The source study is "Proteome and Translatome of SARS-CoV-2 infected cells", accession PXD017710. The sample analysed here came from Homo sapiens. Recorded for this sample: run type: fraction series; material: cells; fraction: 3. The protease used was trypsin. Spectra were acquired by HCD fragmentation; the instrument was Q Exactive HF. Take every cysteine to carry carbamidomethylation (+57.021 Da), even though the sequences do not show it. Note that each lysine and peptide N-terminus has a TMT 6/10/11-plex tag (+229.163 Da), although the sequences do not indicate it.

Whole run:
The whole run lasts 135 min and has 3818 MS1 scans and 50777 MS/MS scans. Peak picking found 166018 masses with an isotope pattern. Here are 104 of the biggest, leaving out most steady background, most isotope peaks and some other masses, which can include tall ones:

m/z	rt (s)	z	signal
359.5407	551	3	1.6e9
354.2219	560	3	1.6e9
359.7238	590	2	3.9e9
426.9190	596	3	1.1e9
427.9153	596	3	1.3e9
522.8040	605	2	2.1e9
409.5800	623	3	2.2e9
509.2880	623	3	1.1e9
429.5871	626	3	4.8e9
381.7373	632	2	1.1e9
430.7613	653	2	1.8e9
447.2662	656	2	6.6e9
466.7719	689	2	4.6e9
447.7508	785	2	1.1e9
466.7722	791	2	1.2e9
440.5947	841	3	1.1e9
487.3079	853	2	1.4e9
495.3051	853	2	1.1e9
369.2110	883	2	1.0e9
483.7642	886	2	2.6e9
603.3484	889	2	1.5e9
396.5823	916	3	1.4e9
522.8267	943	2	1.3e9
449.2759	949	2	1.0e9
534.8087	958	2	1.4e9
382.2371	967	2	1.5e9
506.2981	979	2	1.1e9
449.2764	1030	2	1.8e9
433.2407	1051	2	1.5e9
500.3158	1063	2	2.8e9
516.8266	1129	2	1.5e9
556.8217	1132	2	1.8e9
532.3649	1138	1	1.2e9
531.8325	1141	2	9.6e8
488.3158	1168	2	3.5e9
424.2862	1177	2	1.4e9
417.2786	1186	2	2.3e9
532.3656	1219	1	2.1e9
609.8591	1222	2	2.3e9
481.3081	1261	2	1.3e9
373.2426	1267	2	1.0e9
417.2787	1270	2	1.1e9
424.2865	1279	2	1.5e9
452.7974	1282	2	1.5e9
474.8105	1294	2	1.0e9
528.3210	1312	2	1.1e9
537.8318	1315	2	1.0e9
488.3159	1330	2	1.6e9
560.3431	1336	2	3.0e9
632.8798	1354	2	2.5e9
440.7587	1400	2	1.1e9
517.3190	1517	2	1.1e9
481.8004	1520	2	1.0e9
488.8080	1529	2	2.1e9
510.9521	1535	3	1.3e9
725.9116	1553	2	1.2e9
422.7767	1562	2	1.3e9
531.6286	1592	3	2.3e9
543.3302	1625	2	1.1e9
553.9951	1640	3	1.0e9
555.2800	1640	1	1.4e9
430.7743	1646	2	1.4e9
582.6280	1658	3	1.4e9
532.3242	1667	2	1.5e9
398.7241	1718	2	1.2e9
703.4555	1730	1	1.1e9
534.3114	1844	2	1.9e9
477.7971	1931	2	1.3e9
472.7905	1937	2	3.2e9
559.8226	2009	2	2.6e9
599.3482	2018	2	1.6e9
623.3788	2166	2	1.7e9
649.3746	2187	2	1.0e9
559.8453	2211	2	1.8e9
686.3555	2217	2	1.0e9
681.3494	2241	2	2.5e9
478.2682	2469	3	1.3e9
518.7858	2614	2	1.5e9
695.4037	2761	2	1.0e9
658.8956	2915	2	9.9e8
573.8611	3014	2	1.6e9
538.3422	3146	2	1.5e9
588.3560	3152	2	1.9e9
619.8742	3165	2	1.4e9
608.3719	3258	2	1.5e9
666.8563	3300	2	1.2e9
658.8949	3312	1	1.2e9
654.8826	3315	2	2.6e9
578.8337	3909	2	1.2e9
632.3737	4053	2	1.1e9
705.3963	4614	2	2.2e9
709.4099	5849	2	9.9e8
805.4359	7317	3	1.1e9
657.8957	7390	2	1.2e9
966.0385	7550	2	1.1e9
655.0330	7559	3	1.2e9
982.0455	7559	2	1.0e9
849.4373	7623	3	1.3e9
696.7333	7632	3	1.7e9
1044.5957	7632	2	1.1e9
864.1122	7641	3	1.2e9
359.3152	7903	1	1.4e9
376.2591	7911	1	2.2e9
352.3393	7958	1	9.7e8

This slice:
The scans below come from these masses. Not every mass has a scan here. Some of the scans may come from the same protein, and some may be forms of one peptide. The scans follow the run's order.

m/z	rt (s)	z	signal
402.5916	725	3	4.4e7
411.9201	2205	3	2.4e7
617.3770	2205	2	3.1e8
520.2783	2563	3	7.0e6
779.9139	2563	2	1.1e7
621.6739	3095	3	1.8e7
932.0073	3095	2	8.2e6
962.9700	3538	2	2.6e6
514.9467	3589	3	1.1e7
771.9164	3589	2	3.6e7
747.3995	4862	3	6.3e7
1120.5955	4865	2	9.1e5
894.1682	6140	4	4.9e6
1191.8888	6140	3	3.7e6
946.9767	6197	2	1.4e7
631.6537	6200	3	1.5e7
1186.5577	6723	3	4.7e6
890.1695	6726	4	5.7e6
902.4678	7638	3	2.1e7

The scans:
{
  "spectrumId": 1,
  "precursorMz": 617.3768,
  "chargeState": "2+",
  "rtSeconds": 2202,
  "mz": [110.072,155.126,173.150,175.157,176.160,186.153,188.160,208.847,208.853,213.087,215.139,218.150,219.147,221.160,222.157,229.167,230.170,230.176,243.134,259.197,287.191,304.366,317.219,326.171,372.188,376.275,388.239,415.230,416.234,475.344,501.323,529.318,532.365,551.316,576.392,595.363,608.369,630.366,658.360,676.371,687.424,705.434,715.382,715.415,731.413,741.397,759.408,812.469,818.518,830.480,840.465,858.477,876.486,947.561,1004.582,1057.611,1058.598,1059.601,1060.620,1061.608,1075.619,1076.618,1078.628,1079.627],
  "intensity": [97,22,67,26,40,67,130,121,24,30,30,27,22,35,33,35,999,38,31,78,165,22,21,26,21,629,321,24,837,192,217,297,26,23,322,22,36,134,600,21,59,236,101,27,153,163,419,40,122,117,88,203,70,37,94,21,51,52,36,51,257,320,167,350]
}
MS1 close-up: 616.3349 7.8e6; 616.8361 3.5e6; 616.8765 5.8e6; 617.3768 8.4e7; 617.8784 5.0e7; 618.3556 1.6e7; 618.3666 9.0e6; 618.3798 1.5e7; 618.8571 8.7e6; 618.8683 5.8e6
Fragment ions: {"376.275": "y1 +K", "475.344": "y2 +V", "576.392": "y3 +T", "705.434": "y4 +E", "818.518": "y5 +I", "947.561": "y6 +E", "287.191": "b1 +G", "416.234": "b2 +E", "529.318": "b3 +I", "658.360": "b4 +E", "759.408": "b5 +T", "858.477": "b6 +V", "687.424": "y4-H2O", "741.397": "b5-H2O", "840.465": "b6-H2O", "259.197": "a1", "388.239": "a2", "501.323": "a3", "630.366": "a4", "731.413": "a5", "830.480": "a6", "608.369": "prec-H2O(2+)", "215.139": "int. EI-CO", "243.134": "int. EI", "230.170": "cleaved tag"}
Assignment: GEIETVK
ID confidence: very strong
Source protein: Leucine-rich PPR motif-containing protein, mitochondrial (LRPPRC, P42704)

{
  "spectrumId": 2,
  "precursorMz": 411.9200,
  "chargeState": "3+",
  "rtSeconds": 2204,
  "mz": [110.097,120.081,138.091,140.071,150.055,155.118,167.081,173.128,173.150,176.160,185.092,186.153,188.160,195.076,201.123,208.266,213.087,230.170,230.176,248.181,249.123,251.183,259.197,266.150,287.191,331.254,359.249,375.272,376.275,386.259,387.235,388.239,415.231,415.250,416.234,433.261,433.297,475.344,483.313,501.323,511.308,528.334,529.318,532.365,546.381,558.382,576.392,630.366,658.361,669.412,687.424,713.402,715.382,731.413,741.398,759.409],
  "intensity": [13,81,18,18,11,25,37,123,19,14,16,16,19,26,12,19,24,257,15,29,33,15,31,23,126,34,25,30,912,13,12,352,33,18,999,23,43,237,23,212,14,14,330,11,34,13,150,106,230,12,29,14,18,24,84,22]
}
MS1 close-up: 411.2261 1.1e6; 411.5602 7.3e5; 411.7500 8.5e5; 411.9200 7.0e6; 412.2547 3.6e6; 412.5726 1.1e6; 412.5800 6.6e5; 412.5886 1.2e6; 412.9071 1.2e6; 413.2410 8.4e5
The same neutral mass as scan 1, in a different charge state and at about the same time. The peaks in common include that scan's b1, b2, b3, b4, b5, y1, y2 and y3.
Fragment ions: {"376.275": "y1 +K", "475.344": "y2 +V", "576.392": "y3 +T", "287.191": "b1 +G", "416.234": "b2 +E", "529.318": "b3 +I", "658.361": "b4 +E", "759.409": "b5 +T", "359.249": "y1-NH3", "558.382": "y3-H2O", "687.424": "y4-H2O", "511.308": "b3-H2O", "741.398": "b5-H2O", "259.197": "a1", "388.239": "a2", "501.323": "a3", "630.366": "a4", "731.413": "a5", "173.128": "int. TV-CO", "201.123": "int. TV", "230.170": "cleaved tag"}
Assignment: GEIETVK
ID confidence: very strong
Source protein: Leucine-rich PPR motif-containing protein, mitochondrial (LRPPRC, P42704)

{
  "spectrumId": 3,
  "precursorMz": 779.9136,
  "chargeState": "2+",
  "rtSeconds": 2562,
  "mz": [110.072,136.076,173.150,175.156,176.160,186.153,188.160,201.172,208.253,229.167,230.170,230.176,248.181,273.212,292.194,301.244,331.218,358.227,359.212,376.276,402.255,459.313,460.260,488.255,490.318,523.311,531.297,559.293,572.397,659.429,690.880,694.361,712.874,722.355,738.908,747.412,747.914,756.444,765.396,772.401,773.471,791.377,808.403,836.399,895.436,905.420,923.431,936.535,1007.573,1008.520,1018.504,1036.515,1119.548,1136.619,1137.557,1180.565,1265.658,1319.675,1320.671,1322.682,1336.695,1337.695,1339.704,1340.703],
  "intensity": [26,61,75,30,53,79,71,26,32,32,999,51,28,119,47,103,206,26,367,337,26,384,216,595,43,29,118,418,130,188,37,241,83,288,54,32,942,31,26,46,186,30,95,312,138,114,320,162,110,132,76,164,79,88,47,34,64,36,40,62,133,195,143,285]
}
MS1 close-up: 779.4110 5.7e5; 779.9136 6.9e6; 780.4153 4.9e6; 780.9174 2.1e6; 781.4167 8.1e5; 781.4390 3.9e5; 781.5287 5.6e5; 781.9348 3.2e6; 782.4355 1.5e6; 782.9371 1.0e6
Fragment ions: {"376.276": "y1 +K", "523.311": "y2 +M(ox)", "359.212": "b1 +E", "488.255": "b2 +E", "559.293": "b3 +A", "722.355": "b4 +Y", "836.399": "b5 +N", "923.431": "b6 +S", "1036.515": "b7 +L", "459.313": "y2-CH4SO", "572.397": "y3-CH4SO", "659.429": "y4-CH4SO", "773.471": "y5-CH4SO", "936.535": "y6-CH4SO", "1007.573": "y7-CH4SO", "1136.619": "y8-CH4SO", "905.420": "b6-H2O", "1018.504": "b7-H2O", "1119.548": "b8-CH4SO", "331.218": "a1", "460.260": "a2", "531.297": "a3", "694.361": "a4", "808.403": "a5", "895.436": "a6", "1008.520": "a7", "747.914": "prec-CH4SO(2+)", "136.076": "imm. Y", "230.170": "cleaved tag"}
Assignment: EEAYNSLM(ox)K
ID confidence: very strong
Source protein: Leucine-rich PPR motif-containing protein, mitochondrial (LRPPRC, P42704)

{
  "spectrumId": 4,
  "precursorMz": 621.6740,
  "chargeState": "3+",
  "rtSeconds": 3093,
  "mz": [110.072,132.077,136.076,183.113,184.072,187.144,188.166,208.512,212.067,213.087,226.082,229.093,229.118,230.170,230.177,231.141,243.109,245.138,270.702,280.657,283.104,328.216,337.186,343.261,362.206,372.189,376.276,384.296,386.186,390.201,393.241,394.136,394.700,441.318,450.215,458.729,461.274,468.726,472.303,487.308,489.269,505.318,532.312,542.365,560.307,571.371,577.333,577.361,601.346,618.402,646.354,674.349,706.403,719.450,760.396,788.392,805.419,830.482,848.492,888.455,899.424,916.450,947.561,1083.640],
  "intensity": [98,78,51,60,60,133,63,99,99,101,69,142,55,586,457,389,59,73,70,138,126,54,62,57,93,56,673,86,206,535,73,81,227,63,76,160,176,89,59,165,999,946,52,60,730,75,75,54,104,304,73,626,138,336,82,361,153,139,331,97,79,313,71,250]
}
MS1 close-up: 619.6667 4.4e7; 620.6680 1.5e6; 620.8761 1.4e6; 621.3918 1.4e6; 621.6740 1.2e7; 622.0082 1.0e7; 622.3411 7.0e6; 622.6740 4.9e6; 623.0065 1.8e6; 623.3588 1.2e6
Fragment ions: {"376.276": "y1 +K", "505.318": "y2 +E", "618.402": "y3 +L", "719.450": "y4 +T", "848.492": "y5 +E", "947.561": "y6 +V", "390.201": "b1 +C", "489.269": "b2 +V", "560.307": "b3 +A", "674.349": "b4 +N", "788.392": "b5 +N", "916.450": "b6 +Q", "487.308": "y2-H2O", "830.482": "y5-H2O", "899.424": "b6-NH3", "362.206": "a1", "461.274": "a2", "532.312": "a3", "646.354": "a4", "760.396": "a5", "888.455": "a6", "229.093": "int. NN", "229.118": "int. VE", "243.109": "int. NQ", "230.170": "cleaved tag"}
Assignment: CVANNQVETLEK
ID confidence: very strong
Source protein: Leucine-rich PPR motif-containing protein, mitochondrial (LRPPRC, P42704)

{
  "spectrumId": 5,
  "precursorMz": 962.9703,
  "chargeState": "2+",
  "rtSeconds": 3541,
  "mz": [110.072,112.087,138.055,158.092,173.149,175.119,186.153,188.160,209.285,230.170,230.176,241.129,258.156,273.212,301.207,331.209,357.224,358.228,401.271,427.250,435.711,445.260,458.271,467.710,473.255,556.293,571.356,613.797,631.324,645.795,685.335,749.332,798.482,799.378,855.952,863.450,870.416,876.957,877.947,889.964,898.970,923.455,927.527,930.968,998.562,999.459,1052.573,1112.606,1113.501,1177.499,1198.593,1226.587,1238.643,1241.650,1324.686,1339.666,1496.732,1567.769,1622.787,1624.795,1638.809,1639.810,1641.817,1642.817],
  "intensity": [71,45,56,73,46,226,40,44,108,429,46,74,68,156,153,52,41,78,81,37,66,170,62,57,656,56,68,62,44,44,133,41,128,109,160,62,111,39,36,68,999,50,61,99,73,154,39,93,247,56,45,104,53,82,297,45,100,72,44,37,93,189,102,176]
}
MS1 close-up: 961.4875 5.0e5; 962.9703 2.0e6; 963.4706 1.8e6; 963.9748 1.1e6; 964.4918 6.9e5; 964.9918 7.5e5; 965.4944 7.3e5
Fragment ions: {"175.119": "y1 +R", "301.207": "b1 +A", "358.228": "b2 +G", "473.255": "b3 +D", "749.332": "b5 +M(ox)E", "1177.499": "b9", "158.092": "y1-NH3", "258.156": "y2-CH4SO", "357.224": "y3-CH4SO", "458.271": "y4-CH4SO", "571.356": "y5-CH4SO", "798.482": "y7-CH4SO", "927.527": "y8-CH4SO", "998.562": "y9-CH4SO", "1112.606": "y10-CH4SO", "1241.650": "y11-CH4SO", "556.293": "b4-CH4SO", "685.335": "b5-CH4SO", "799.378": "b6-CH4SO", "870.416": "b7-CH4SO", "999.459": "b8-CH4SO", "1113.501": "b9-CH4SO", "1226.587": "b10-CH4SO", "1339.666": "b11-CH4SO", "273.212": "a1", "445.260": "a3", "930.968": "prec-CH4SO(2+)", "112.087": "imm. R-NH3", "230.170": "cleaved tag"}
Assignment: AGDM(ox)ENAENILTVM(ox)R
ID confidence: strong
Source protein: Leucine-rich PPR motif-containing protein, mitochondrial (LRPPRC, P42704)

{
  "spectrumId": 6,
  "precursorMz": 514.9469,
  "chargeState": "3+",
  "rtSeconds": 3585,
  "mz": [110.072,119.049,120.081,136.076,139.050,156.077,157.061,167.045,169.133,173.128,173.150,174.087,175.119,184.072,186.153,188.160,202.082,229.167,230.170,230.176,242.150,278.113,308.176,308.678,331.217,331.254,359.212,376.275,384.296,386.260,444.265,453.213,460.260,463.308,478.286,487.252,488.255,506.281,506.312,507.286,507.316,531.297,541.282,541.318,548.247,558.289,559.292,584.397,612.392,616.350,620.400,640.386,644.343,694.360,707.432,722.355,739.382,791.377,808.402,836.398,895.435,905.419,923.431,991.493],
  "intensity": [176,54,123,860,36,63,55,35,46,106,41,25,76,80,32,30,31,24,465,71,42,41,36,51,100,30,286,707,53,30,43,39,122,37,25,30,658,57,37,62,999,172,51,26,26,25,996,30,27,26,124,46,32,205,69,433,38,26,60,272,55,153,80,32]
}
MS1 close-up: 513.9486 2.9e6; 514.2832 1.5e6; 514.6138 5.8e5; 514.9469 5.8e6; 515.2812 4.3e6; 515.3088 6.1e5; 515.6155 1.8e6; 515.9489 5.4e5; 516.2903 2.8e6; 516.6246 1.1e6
Against scan 3, the neutral mass is about 15.99 Da lighter. The peaks in common include scan 3's b1, b2, b3, b4, b5, b6 and y1. Moved by the same mass: scan 3's y2 to 507.316.
Fragment ions: {"376.275": "y1 +K", "507.316": "y2 +M", "620.400": "y3 +L", "707.432": "y4 +S", "359.212": "b1 +E", "488.255": "b2 +E", "559.292": "b3 +A", "722.355": "b4 +Y", "836.398": "b5 +N", "923.431": "b6 +S", "541.282": "b3-H2O", "905.419": "b6-H2O", "331.217": "a1", "460.260": "a2", "531.297": "a3", "694.360": "a4", "808.402": "a5", "895.435": "a6", "174.087": "int. NS-CO", "184.072": "int. NS-H2O", "202.082": "int. NS", "278.113": "int. YN", "136.076": "imm. Y", "230.170": "cleaved tag"}
Assignment: EEAYNSLMK
ID confidence: very strong
Source protein: Leucine-rich PPR motif-containing protein, mitochondrial (LRPPRC, P42704)

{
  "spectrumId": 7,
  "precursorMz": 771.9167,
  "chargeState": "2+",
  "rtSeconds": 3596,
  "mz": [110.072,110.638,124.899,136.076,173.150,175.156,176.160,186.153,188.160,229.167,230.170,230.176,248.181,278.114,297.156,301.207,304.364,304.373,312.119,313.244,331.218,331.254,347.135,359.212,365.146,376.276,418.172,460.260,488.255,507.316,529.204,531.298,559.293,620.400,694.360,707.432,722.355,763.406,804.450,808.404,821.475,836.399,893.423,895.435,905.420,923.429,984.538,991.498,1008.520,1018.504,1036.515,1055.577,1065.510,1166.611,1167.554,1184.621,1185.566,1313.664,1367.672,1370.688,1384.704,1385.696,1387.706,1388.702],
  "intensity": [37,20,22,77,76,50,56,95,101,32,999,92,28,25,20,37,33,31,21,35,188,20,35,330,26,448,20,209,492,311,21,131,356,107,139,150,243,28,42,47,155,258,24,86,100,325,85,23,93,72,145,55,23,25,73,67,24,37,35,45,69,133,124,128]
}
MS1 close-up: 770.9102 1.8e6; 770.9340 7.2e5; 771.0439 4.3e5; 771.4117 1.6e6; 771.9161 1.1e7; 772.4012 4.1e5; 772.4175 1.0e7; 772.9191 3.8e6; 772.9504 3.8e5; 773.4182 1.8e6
Same neutral mass as scan 6, at another charge and at about the same time. The peaks in common include scan 6's b3, b4, b5, b6, y1, y2, y3 and y4.
Fragment ions: {"376.276": "y1 +K", "507.316": "y2 +M", "620.400": "y3 +L", "707.432": "y4 +S", "821.475": "y5 +N", "984.538": "y6 +Y", "1055.577": "y7 +A", "1184.621": "y8 +E", "359.212": "b1 +E", "488.255": "b2 +E", "559.293": "b3 +A", "722.355": "b4 +Y", "836.399": "b5 +N", "923.429": "b6 +S", "1036.515": "b7 +L", "1167.554": "b8 +M", "804.450": "y5-NH3", "1166.611": "y8-H2O", "905.420": "b6-H2O", "1018.504": "b7-H2O", "331.218": "a1", "460.260": "a2", "531.298": "a3", "694.360": "a4", "808.404": "a5", "895.435": "a6", "1008.520": "a7", "763.406": "prec-NH3(2+)", "278.114": "int. YN", "347.135": "int. YNS-H2O", "365.146": "int. YNS", "136.076": "imm. Y", "230.170": "cleaved tag"}
Assignment: EEAYNSLMK
ID confidence: very strong
Source protein: Leucine-rich PPR motif-containing protein, mitochondrial (LRPPRC, P42704)

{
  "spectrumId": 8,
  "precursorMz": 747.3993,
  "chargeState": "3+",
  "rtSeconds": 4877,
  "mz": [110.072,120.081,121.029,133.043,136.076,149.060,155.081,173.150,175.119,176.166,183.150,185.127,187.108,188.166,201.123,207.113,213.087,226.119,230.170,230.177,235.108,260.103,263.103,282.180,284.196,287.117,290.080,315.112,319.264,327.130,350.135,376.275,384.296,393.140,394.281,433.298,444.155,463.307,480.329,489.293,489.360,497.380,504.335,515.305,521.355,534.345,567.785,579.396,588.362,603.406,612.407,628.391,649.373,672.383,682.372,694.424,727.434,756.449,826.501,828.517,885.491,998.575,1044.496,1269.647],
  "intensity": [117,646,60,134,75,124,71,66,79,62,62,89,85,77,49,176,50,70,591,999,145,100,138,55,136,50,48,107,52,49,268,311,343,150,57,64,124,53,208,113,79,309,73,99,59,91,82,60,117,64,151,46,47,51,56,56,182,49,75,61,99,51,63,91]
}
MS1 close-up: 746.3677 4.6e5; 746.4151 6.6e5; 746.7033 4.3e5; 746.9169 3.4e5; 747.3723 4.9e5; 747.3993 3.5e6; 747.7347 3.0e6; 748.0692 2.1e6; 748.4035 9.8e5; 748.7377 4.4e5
Fragment ions: {"376.275": "y1 +K", "433.298": "y2 +G", "534.345": "y3 +T", "649.373": "y4 +D", "567.785": "b7(2+)", "120.081": "imm. F", "230.170": "cleaved tag"}
Assignment: EEFDRLDSSAVLDTGK
ID confidence: strong
Source protein: Leucine-rich PPR motif-containing protein, mitochondrial (LRPPRC, P42704)

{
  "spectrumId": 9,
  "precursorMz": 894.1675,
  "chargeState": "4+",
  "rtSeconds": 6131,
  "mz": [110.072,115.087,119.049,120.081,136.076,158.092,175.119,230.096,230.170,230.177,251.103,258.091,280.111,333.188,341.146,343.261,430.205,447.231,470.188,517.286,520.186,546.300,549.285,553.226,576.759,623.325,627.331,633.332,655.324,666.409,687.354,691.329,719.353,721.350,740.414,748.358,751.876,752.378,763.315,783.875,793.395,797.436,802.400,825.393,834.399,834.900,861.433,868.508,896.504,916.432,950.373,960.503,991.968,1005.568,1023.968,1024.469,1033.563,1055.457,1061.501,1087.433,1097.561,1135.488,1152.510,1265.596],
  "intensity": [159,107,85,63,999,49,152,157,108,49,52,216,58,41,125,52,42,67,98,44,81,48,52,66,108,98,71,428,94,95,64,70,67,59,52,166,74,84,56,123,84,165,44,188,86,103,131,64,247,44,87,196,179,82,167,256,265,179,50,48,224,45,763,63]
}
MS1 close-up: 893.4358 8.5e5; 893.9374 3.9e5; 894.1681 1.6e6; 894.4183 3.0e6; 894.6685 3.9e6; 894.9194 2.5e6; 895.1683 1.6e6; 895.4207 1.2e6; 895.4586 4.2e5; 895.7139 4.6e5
Fragment ions: {"175.119": "y1 +R", "333.188": "y3 +SA", "447.231": "y4 +N", "546.300": "y5 +V", "633.332": "y6 +S", "748.358": "y7 +D", "1055.457": "y9 +CF", "1152.510": "y10 +P", "576.759": "y10(2+)", "1265.596": "y11 +I", "691.329": "b4", "861.433": "b6 +LG", "960.503": "b7 +V", "1097.561": "b8 +H", "549.285": "b8(2+)", "655.324": "b10(2+) +PD", "719.353": "b11(2+) +Q", "783.875": "b12(2+) +E", "834.399": "b13(2+) +T", "1023.968": "b16(2+) +YTD", "158.092": "y1-NH3", "430.205": "y4-NH3", "1135.488": "y10-NH3", "627.331": "b4-CH4SO", "740.414": "b5-CH4SO", "797.436": "b6-CH4SO", "896.504": "b7-CH4SO", "1033.563": "b8-CH4SO", "825.393": "b13-H2O(2+)", "230.096": "int. PC-CO", "258.091": "int. PC", "341.146": "int. PDQ", "470.188": "int. PDQE", "520.186": "int. PCFD", "110.072": "imm. H", "120.081": "imm. F", "136.076": "imm. Y", "230.170": "cleaved tag", "834.900": "b13(2+) iso1", "1024.469": "b16(2+) iso1"}
Assignment: GM(ox)QELGVHPDQETYTDYVIPCFDSVNSAR
ID confidence: very strong
Source protein: Leucine-rich PPR motif-containing protein, mitochondrial (LRPPRC, P42704)

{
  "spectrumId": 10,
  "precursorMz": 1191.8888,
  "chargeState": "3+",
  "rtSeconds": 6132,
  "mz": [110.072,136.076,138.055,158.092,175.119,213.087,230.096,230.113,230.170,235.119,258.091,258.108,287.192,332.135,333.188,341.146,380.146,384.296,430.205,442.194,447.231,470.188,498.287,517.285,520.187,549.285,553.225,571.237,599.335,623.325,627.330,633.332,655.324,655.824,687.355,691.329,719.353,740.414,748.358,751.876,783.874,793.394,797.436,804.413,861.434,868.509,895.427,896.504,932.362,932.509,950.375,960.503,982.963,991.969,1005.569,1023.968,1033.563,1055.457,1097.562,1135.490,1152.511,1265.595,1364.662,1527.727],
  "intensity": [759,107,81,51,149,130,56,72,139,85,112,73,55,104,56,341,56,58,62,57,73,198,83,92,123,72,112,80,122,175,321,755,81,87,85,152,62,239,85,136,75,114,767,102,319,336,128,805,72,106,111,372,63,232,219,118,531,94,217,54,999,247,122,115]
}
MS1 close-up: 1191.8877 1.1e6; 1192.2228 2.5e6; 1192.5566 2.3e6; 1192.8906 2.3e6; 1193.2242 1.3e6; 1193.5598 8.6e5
Same neutral mass as scan 9, in a different charge state and at about the same time. The peaks in common include scan 9's y1, y3, y4, y6, y7, y9, y10 and y11.
Fragment ions: {"175.119": "y1 +R", "333.188": "y3 +SA", "447.231": "y4 +N", "633.332": "y6 +SV", "748.358": "y7 +D", "895.427": "y8 +F", "1055.457": "y9 +C", "1152.511": "y10 +P", "1265.595": "y11 +I", "1364.662": "y12 +V", "1527.727": "y13 +Y", "287.192": "b1 +G", "691.329": "b4 +M(ox)QE", "804.413": "b5 +L", "861.434": "b6 +G", "960.503": "b7 +V", "1097.562": "b8 +H", "549.285": "b8(2+)", "655.324": "b10(2+) +PD", "719.353": "b11(2+) +Q", "783.874": "b12(2+) +E", "1023.968": "b16(2+)", "158.092": "y1-NH3", "430.205": "y4-NH3", "1135.490": "y10-NH3", "498.287": "b3-CH4SO", "627.330": "b4-CH4SO", "740.414": "b5-CH4SO", "797.436": "b6-CH4SO", "896.504": "b7-CH4SO", "1033.563": "b8-CH4SO", "932.509": "a7", "213.087": "int. PD", "230.096": "int. PC-CO", "230.113": "int. QE-CO", "235.119": "int. HP", "258.091": "int. PC", "258.108": "int. QE", "341.146": "int. PDQ", "380.146": "int. YTD", "470.188": "int. PDQE", "520.187": "int. PCFD", "571.237": "int. PDQET", "110.072": "imm. H", "136.076": "imm. Y", "230.170": "cleaved tag", "655.824": "b10(2+) iso1"}
Assignment: GM(ox)QELGVHPDQETYTDYVIPCFDSVNSAR
ID confidence: very strong
Source protein: Leucine-rich PPR motif-containing protein, mitochondrial (LRPPRC, P42704)

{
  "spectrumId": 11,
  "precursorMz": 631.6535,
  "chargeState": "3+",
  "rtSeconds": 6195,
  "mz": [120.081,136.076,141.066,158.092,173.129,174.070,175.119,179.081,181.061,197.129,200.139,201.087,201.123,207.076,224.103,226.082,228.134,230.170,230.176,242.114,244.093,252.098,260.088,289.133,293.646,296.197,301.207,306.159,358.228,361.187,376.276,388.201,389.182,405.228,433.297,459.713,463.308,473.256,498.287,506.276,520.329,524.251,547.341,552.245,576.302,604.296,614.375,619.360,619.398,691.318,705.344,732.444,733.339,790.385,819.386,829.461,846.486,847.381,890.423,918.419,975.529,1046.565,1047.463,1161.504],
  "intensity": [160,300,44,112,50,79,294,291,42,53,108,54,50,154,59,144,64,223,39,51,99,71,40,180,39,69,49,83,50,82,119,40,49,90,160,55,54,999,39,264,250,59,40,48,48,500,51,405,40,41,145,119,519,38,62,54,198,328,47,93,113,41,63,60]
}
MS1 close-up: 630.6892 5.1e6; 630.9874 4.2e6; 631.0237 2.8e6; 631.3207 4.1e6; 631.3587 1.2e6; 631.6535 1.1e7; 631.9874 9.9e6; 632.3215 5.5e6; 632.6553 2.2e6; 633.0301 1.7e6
Relative to scan 5, this peptide measures about 31.99 Da lighter. Recurring here: that scan's b1, b2, b3 and y1.
Fragment ions: {"175.119": "y1 +R", "306.159": "y2 +M", "405.228": "y3 +V", "506.276": "y4 +T", "619.360": "y5 +L", "732.444": "y6 +I", "846.486": "y7 +N", "975.529": "y8 +E", "1046.565": "y9 +A", "301.207": "b1 +A", "358.228": "b2 +G", "473.256": "b3 +D", "604.296": "b4 +M", "733.339": "b5 +E", "847.381": "b6 +N", "918.419": "b7 +A", "1047.463": "b8 +E", "1161.504": "b9 +N", "158.092": "y1-NH3", "289.133": "y2-NH3", "388.201": "y3-NH3", "829.461": "y7-NH3", "576.302": "a4", "705.344": "a5", "819.386": "a6", "890.423": "a7", "173.129": "int. TV-CO", "200.139": "int. NI-CO", "201.087": "int. AE", "201.123": "int. TV", "226.082": "int. EN-H2O", "228.134": "int. NI", "244.093": "int. EN", "230.170": "cleaved tag"}
Assignment: AGDMENAENILTVMR
ID confidence: very strong
Source protein: Leucine-rich PPR motif-containing protein, mitochondrial (LRPPRC, P42704)

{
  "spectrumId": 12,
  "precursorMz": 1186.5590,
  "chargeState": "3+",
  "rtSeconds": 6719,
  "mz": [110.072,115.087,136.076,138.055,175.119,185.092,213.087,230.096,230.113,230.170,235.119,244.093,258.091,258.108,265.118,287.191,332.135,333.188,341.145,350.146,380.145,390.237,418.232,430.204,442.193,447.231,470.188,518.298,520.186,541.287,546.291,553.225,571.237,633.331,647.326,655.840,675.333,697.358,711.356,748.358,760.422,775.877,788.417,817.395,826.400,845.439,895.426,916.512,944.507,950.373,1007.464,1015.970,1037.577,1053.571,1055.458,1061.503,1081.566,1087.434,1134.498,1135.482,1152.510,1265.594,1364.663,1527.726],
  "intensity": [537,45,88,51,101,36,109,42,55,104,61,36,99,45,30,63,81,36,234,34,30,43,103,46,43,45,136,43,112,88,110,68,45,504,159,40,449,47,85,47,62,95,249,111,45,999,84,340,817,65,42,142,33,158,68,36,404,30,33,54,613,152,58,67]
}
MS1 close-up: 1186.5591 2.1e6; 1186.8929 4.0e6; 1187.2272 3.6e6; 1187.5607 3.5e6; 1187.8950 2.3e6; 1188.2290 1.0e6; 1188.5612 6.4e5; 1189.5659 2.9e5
Compared with scan 9, this peptide measures about 15.99 Da lighter. Recurring here: that scan's y1, y3, y4, y6, y7, y9, y10 and y11. Shifted by that mass, divided by the ion's charge: scan 9's b4 to 675.333, b6 to 845.439, b7 to 944.507, b8 to 1081.566, b8(2+) to 541.287.
Fragment ions: {"175.119": "y1 +R", "333.188": "y3 +SA", "447.231": "y4 +N", "633.331": "y6 +SV", "748.358": "y7 +D", "895.426": "y8 +F", "1055.458": "y9 +C", "1152.510": "y10 +P", "1265.594": "y11 +I", "1364.663": "y12 +V", "1527.726": "y13 +Y", "287.191": "b1 +G", "418.232": "b2 +M", "546.291": "b3 +Q", "675.333": "b4 +E", "788.417": "b5 +L", "845.439": "b6 +G", "944.507": "b7 +V", "1081.566": "b8 +H", "541.287": "b8(2+)", "647.326": "b10(2+) +PD", "711.356": "b11(2+) +Q", "775.877": "b12(2+) +E", "826.400": "b13(2+) +T", "1015.970": "b16(2+) +YTD", "430.204": "y4-NH3", "1134.498": "y10-H2O", "1135.482": "y10-NH3", "817.395": "b13-H2O(2+)", "1007.464": "b16-NH3(2+)", "390.237": "a2", "518.298": "a3", "760.422": "a5", "916.512": "a7", "1053.571": "a8", "185.092": "int. PD-CO", "213.087": "int. PD", "230.096": "int. PC-CO", "230.113": "int. QE-CO", "235.119": "int. HP", "244.093": "int. DQ", "258.091": "int. PC", "258.108": "int. QE", "265.118": "int. TY", "341.145": "int. PDQ", "350.146": "int. HPD", "380.145": "int. YTD", "470.188": "int. PDQE", "520.186": "int. PCFD", "571.237": "int. PDQET", "110.072": "imm. H", "136.076": "imm. Y", "230.170": "cleaved tag"}
Assignment: GMQELGVHPDQETYTDYVIPCFDSVNSAR
ID confidence: very strong
Source protein: Leucine-rich PPR motif-containing protein, mitochondrial (LRPPRC, P42704)

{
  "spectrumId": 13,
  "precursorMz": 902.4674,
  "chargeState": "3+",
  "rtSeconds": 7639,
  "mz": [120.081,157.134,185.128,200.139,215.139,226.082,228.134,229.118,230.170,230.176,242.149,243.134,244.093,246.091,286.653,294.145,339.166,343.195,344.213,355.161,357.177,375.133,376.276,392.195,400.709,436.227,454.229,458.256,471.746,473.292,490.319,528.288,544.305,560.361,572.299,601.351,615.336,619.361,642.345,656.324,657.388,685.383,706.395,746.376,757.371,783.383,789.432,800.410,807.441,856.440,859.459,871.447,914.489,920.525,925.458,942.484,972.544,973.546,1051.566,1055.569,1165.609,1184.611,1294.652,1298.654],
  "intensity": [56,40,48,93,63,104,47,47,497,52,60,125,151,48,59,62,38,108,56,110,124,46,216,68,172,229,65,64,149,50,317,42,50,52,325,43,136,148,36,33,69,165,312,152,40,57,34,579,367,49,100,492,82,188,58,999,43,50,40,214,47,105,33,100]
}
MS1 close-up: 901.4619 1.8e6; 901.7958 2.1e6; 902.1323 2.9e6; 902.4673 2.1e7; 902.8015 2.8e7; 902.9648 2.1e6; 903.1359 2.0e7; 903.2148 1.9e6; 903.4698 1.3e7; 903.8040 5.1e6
Fragment ions: {"376.276": "y1 +K", "490.319": "y2 +N", "619.361": "y3 +E", "706.395": "y4 +S", "807.441": "y5 +T", "920.525": "y6 +L", "1051.566": "y7 +M", "1165.609": "y8 +N", "1294.652": "y9 +E", "344.213": "b1 +N", "458.256": "b2 +N", "572.299": "b3 +N", "685.383": "b4 +I", "800.410": "b5 +D", "871.447": "b6 +A", "942.484": "b7 +A", "1055.569": "b8 +I", "1184.611": "b9 +E", "1298.654": "b10 +N", "473.292": "y2-NH3", "601.351": "y3-H2O", "789.432": "y5-H2O", "783.383": "b5-NH3", "925.458": "b7-NH3", "544.305": "a3", "657.388": "a4", "914.489": "a7", "157.134": "int. AI-CO", "185.128": "int. AI", "200.139": "int. NI-CO", "215.139": "int. LT", "226.082": "int. EN-H2O", "228.134": "int. NI", "229.118": "int. ID", "243.134": "int. IE", "244.093": "int. EN", "246.091": "int. NM", "339.166": "int. IEN-H2O", "357.177": "int. IEN", "375.133": "int. ENM", "230.170": "cleaved tag"}
Assignment: NNNIDAAIENIENMLTSENK
ID confidence: very strong
Source protein: Leucine-rich PPR motif-containing protein, mitochondrial (LRPPRC, P42704)

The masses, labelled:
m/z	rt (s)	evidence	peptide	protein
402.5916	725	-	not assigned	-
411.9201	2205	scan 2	GEIETVK	LRPPRC
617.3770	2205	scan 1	GEIETVK	LRPPRC
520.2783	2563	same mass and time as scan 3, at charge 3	EEAYNSLM(ox)K	LRPPRC
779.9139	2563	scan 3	EEAYNSLM(ox)K	LRPPRC
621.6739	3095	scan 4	CVANNQVETLEK	LRPPRC
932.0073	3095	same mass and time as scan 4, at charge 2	CVANNQVETLEK	LRPPRC
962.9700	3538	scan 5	AGDM(ox)ENAENILTVM(ox)R	LRPPRC
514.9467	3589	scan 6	EEAYNSLMK	LRPPRC
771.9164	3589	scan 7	EEAYNSLMK	LRPPRC
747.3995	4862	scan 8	EEFDRLDSSAVLDTGK	LRPPRC
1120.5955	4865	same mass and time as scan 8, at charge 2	EEFDRLDSSAVLDTGK	LRPPRC
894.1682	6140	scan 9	GM(ox)QELGVHPDQETYTDYVIPCFDSVNSAR	LRPPRC
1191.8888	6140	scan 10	GM(ox)QELGVHPDQETYTDYVIPCFDSVNSAR	LRPPRC
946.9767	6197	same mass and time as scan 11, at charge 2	AGDMENAENILTVMR	LRPPRC
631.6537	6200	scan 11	AGDMENAENILTVMR	LRPPRC
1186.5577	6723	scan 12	GMQELGVHPDQETYTDYVIPCFDSVNSAR	LRPPRC
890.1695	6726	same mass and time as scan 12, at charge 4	GMQELGVHPDQETYTDYVIPCFDSVNSAR	LRPPRC
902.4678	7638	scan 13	NNNIDAAIENIENMLTSENK	LRPPRC

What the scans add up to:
- Scans 1, 2, 3, 4, 5, 6, 7, 8, 9, 10, 11, 12 and 13: 7 peptides of Leucine-rich PPR motif-containing protein, mitochondrial (LRPPRC, P42704). These scans cover residues 245-259, 464-492, 735-750, 800-806, 930-941, 1190-1209 and 1318-1326 of its 1394 residues.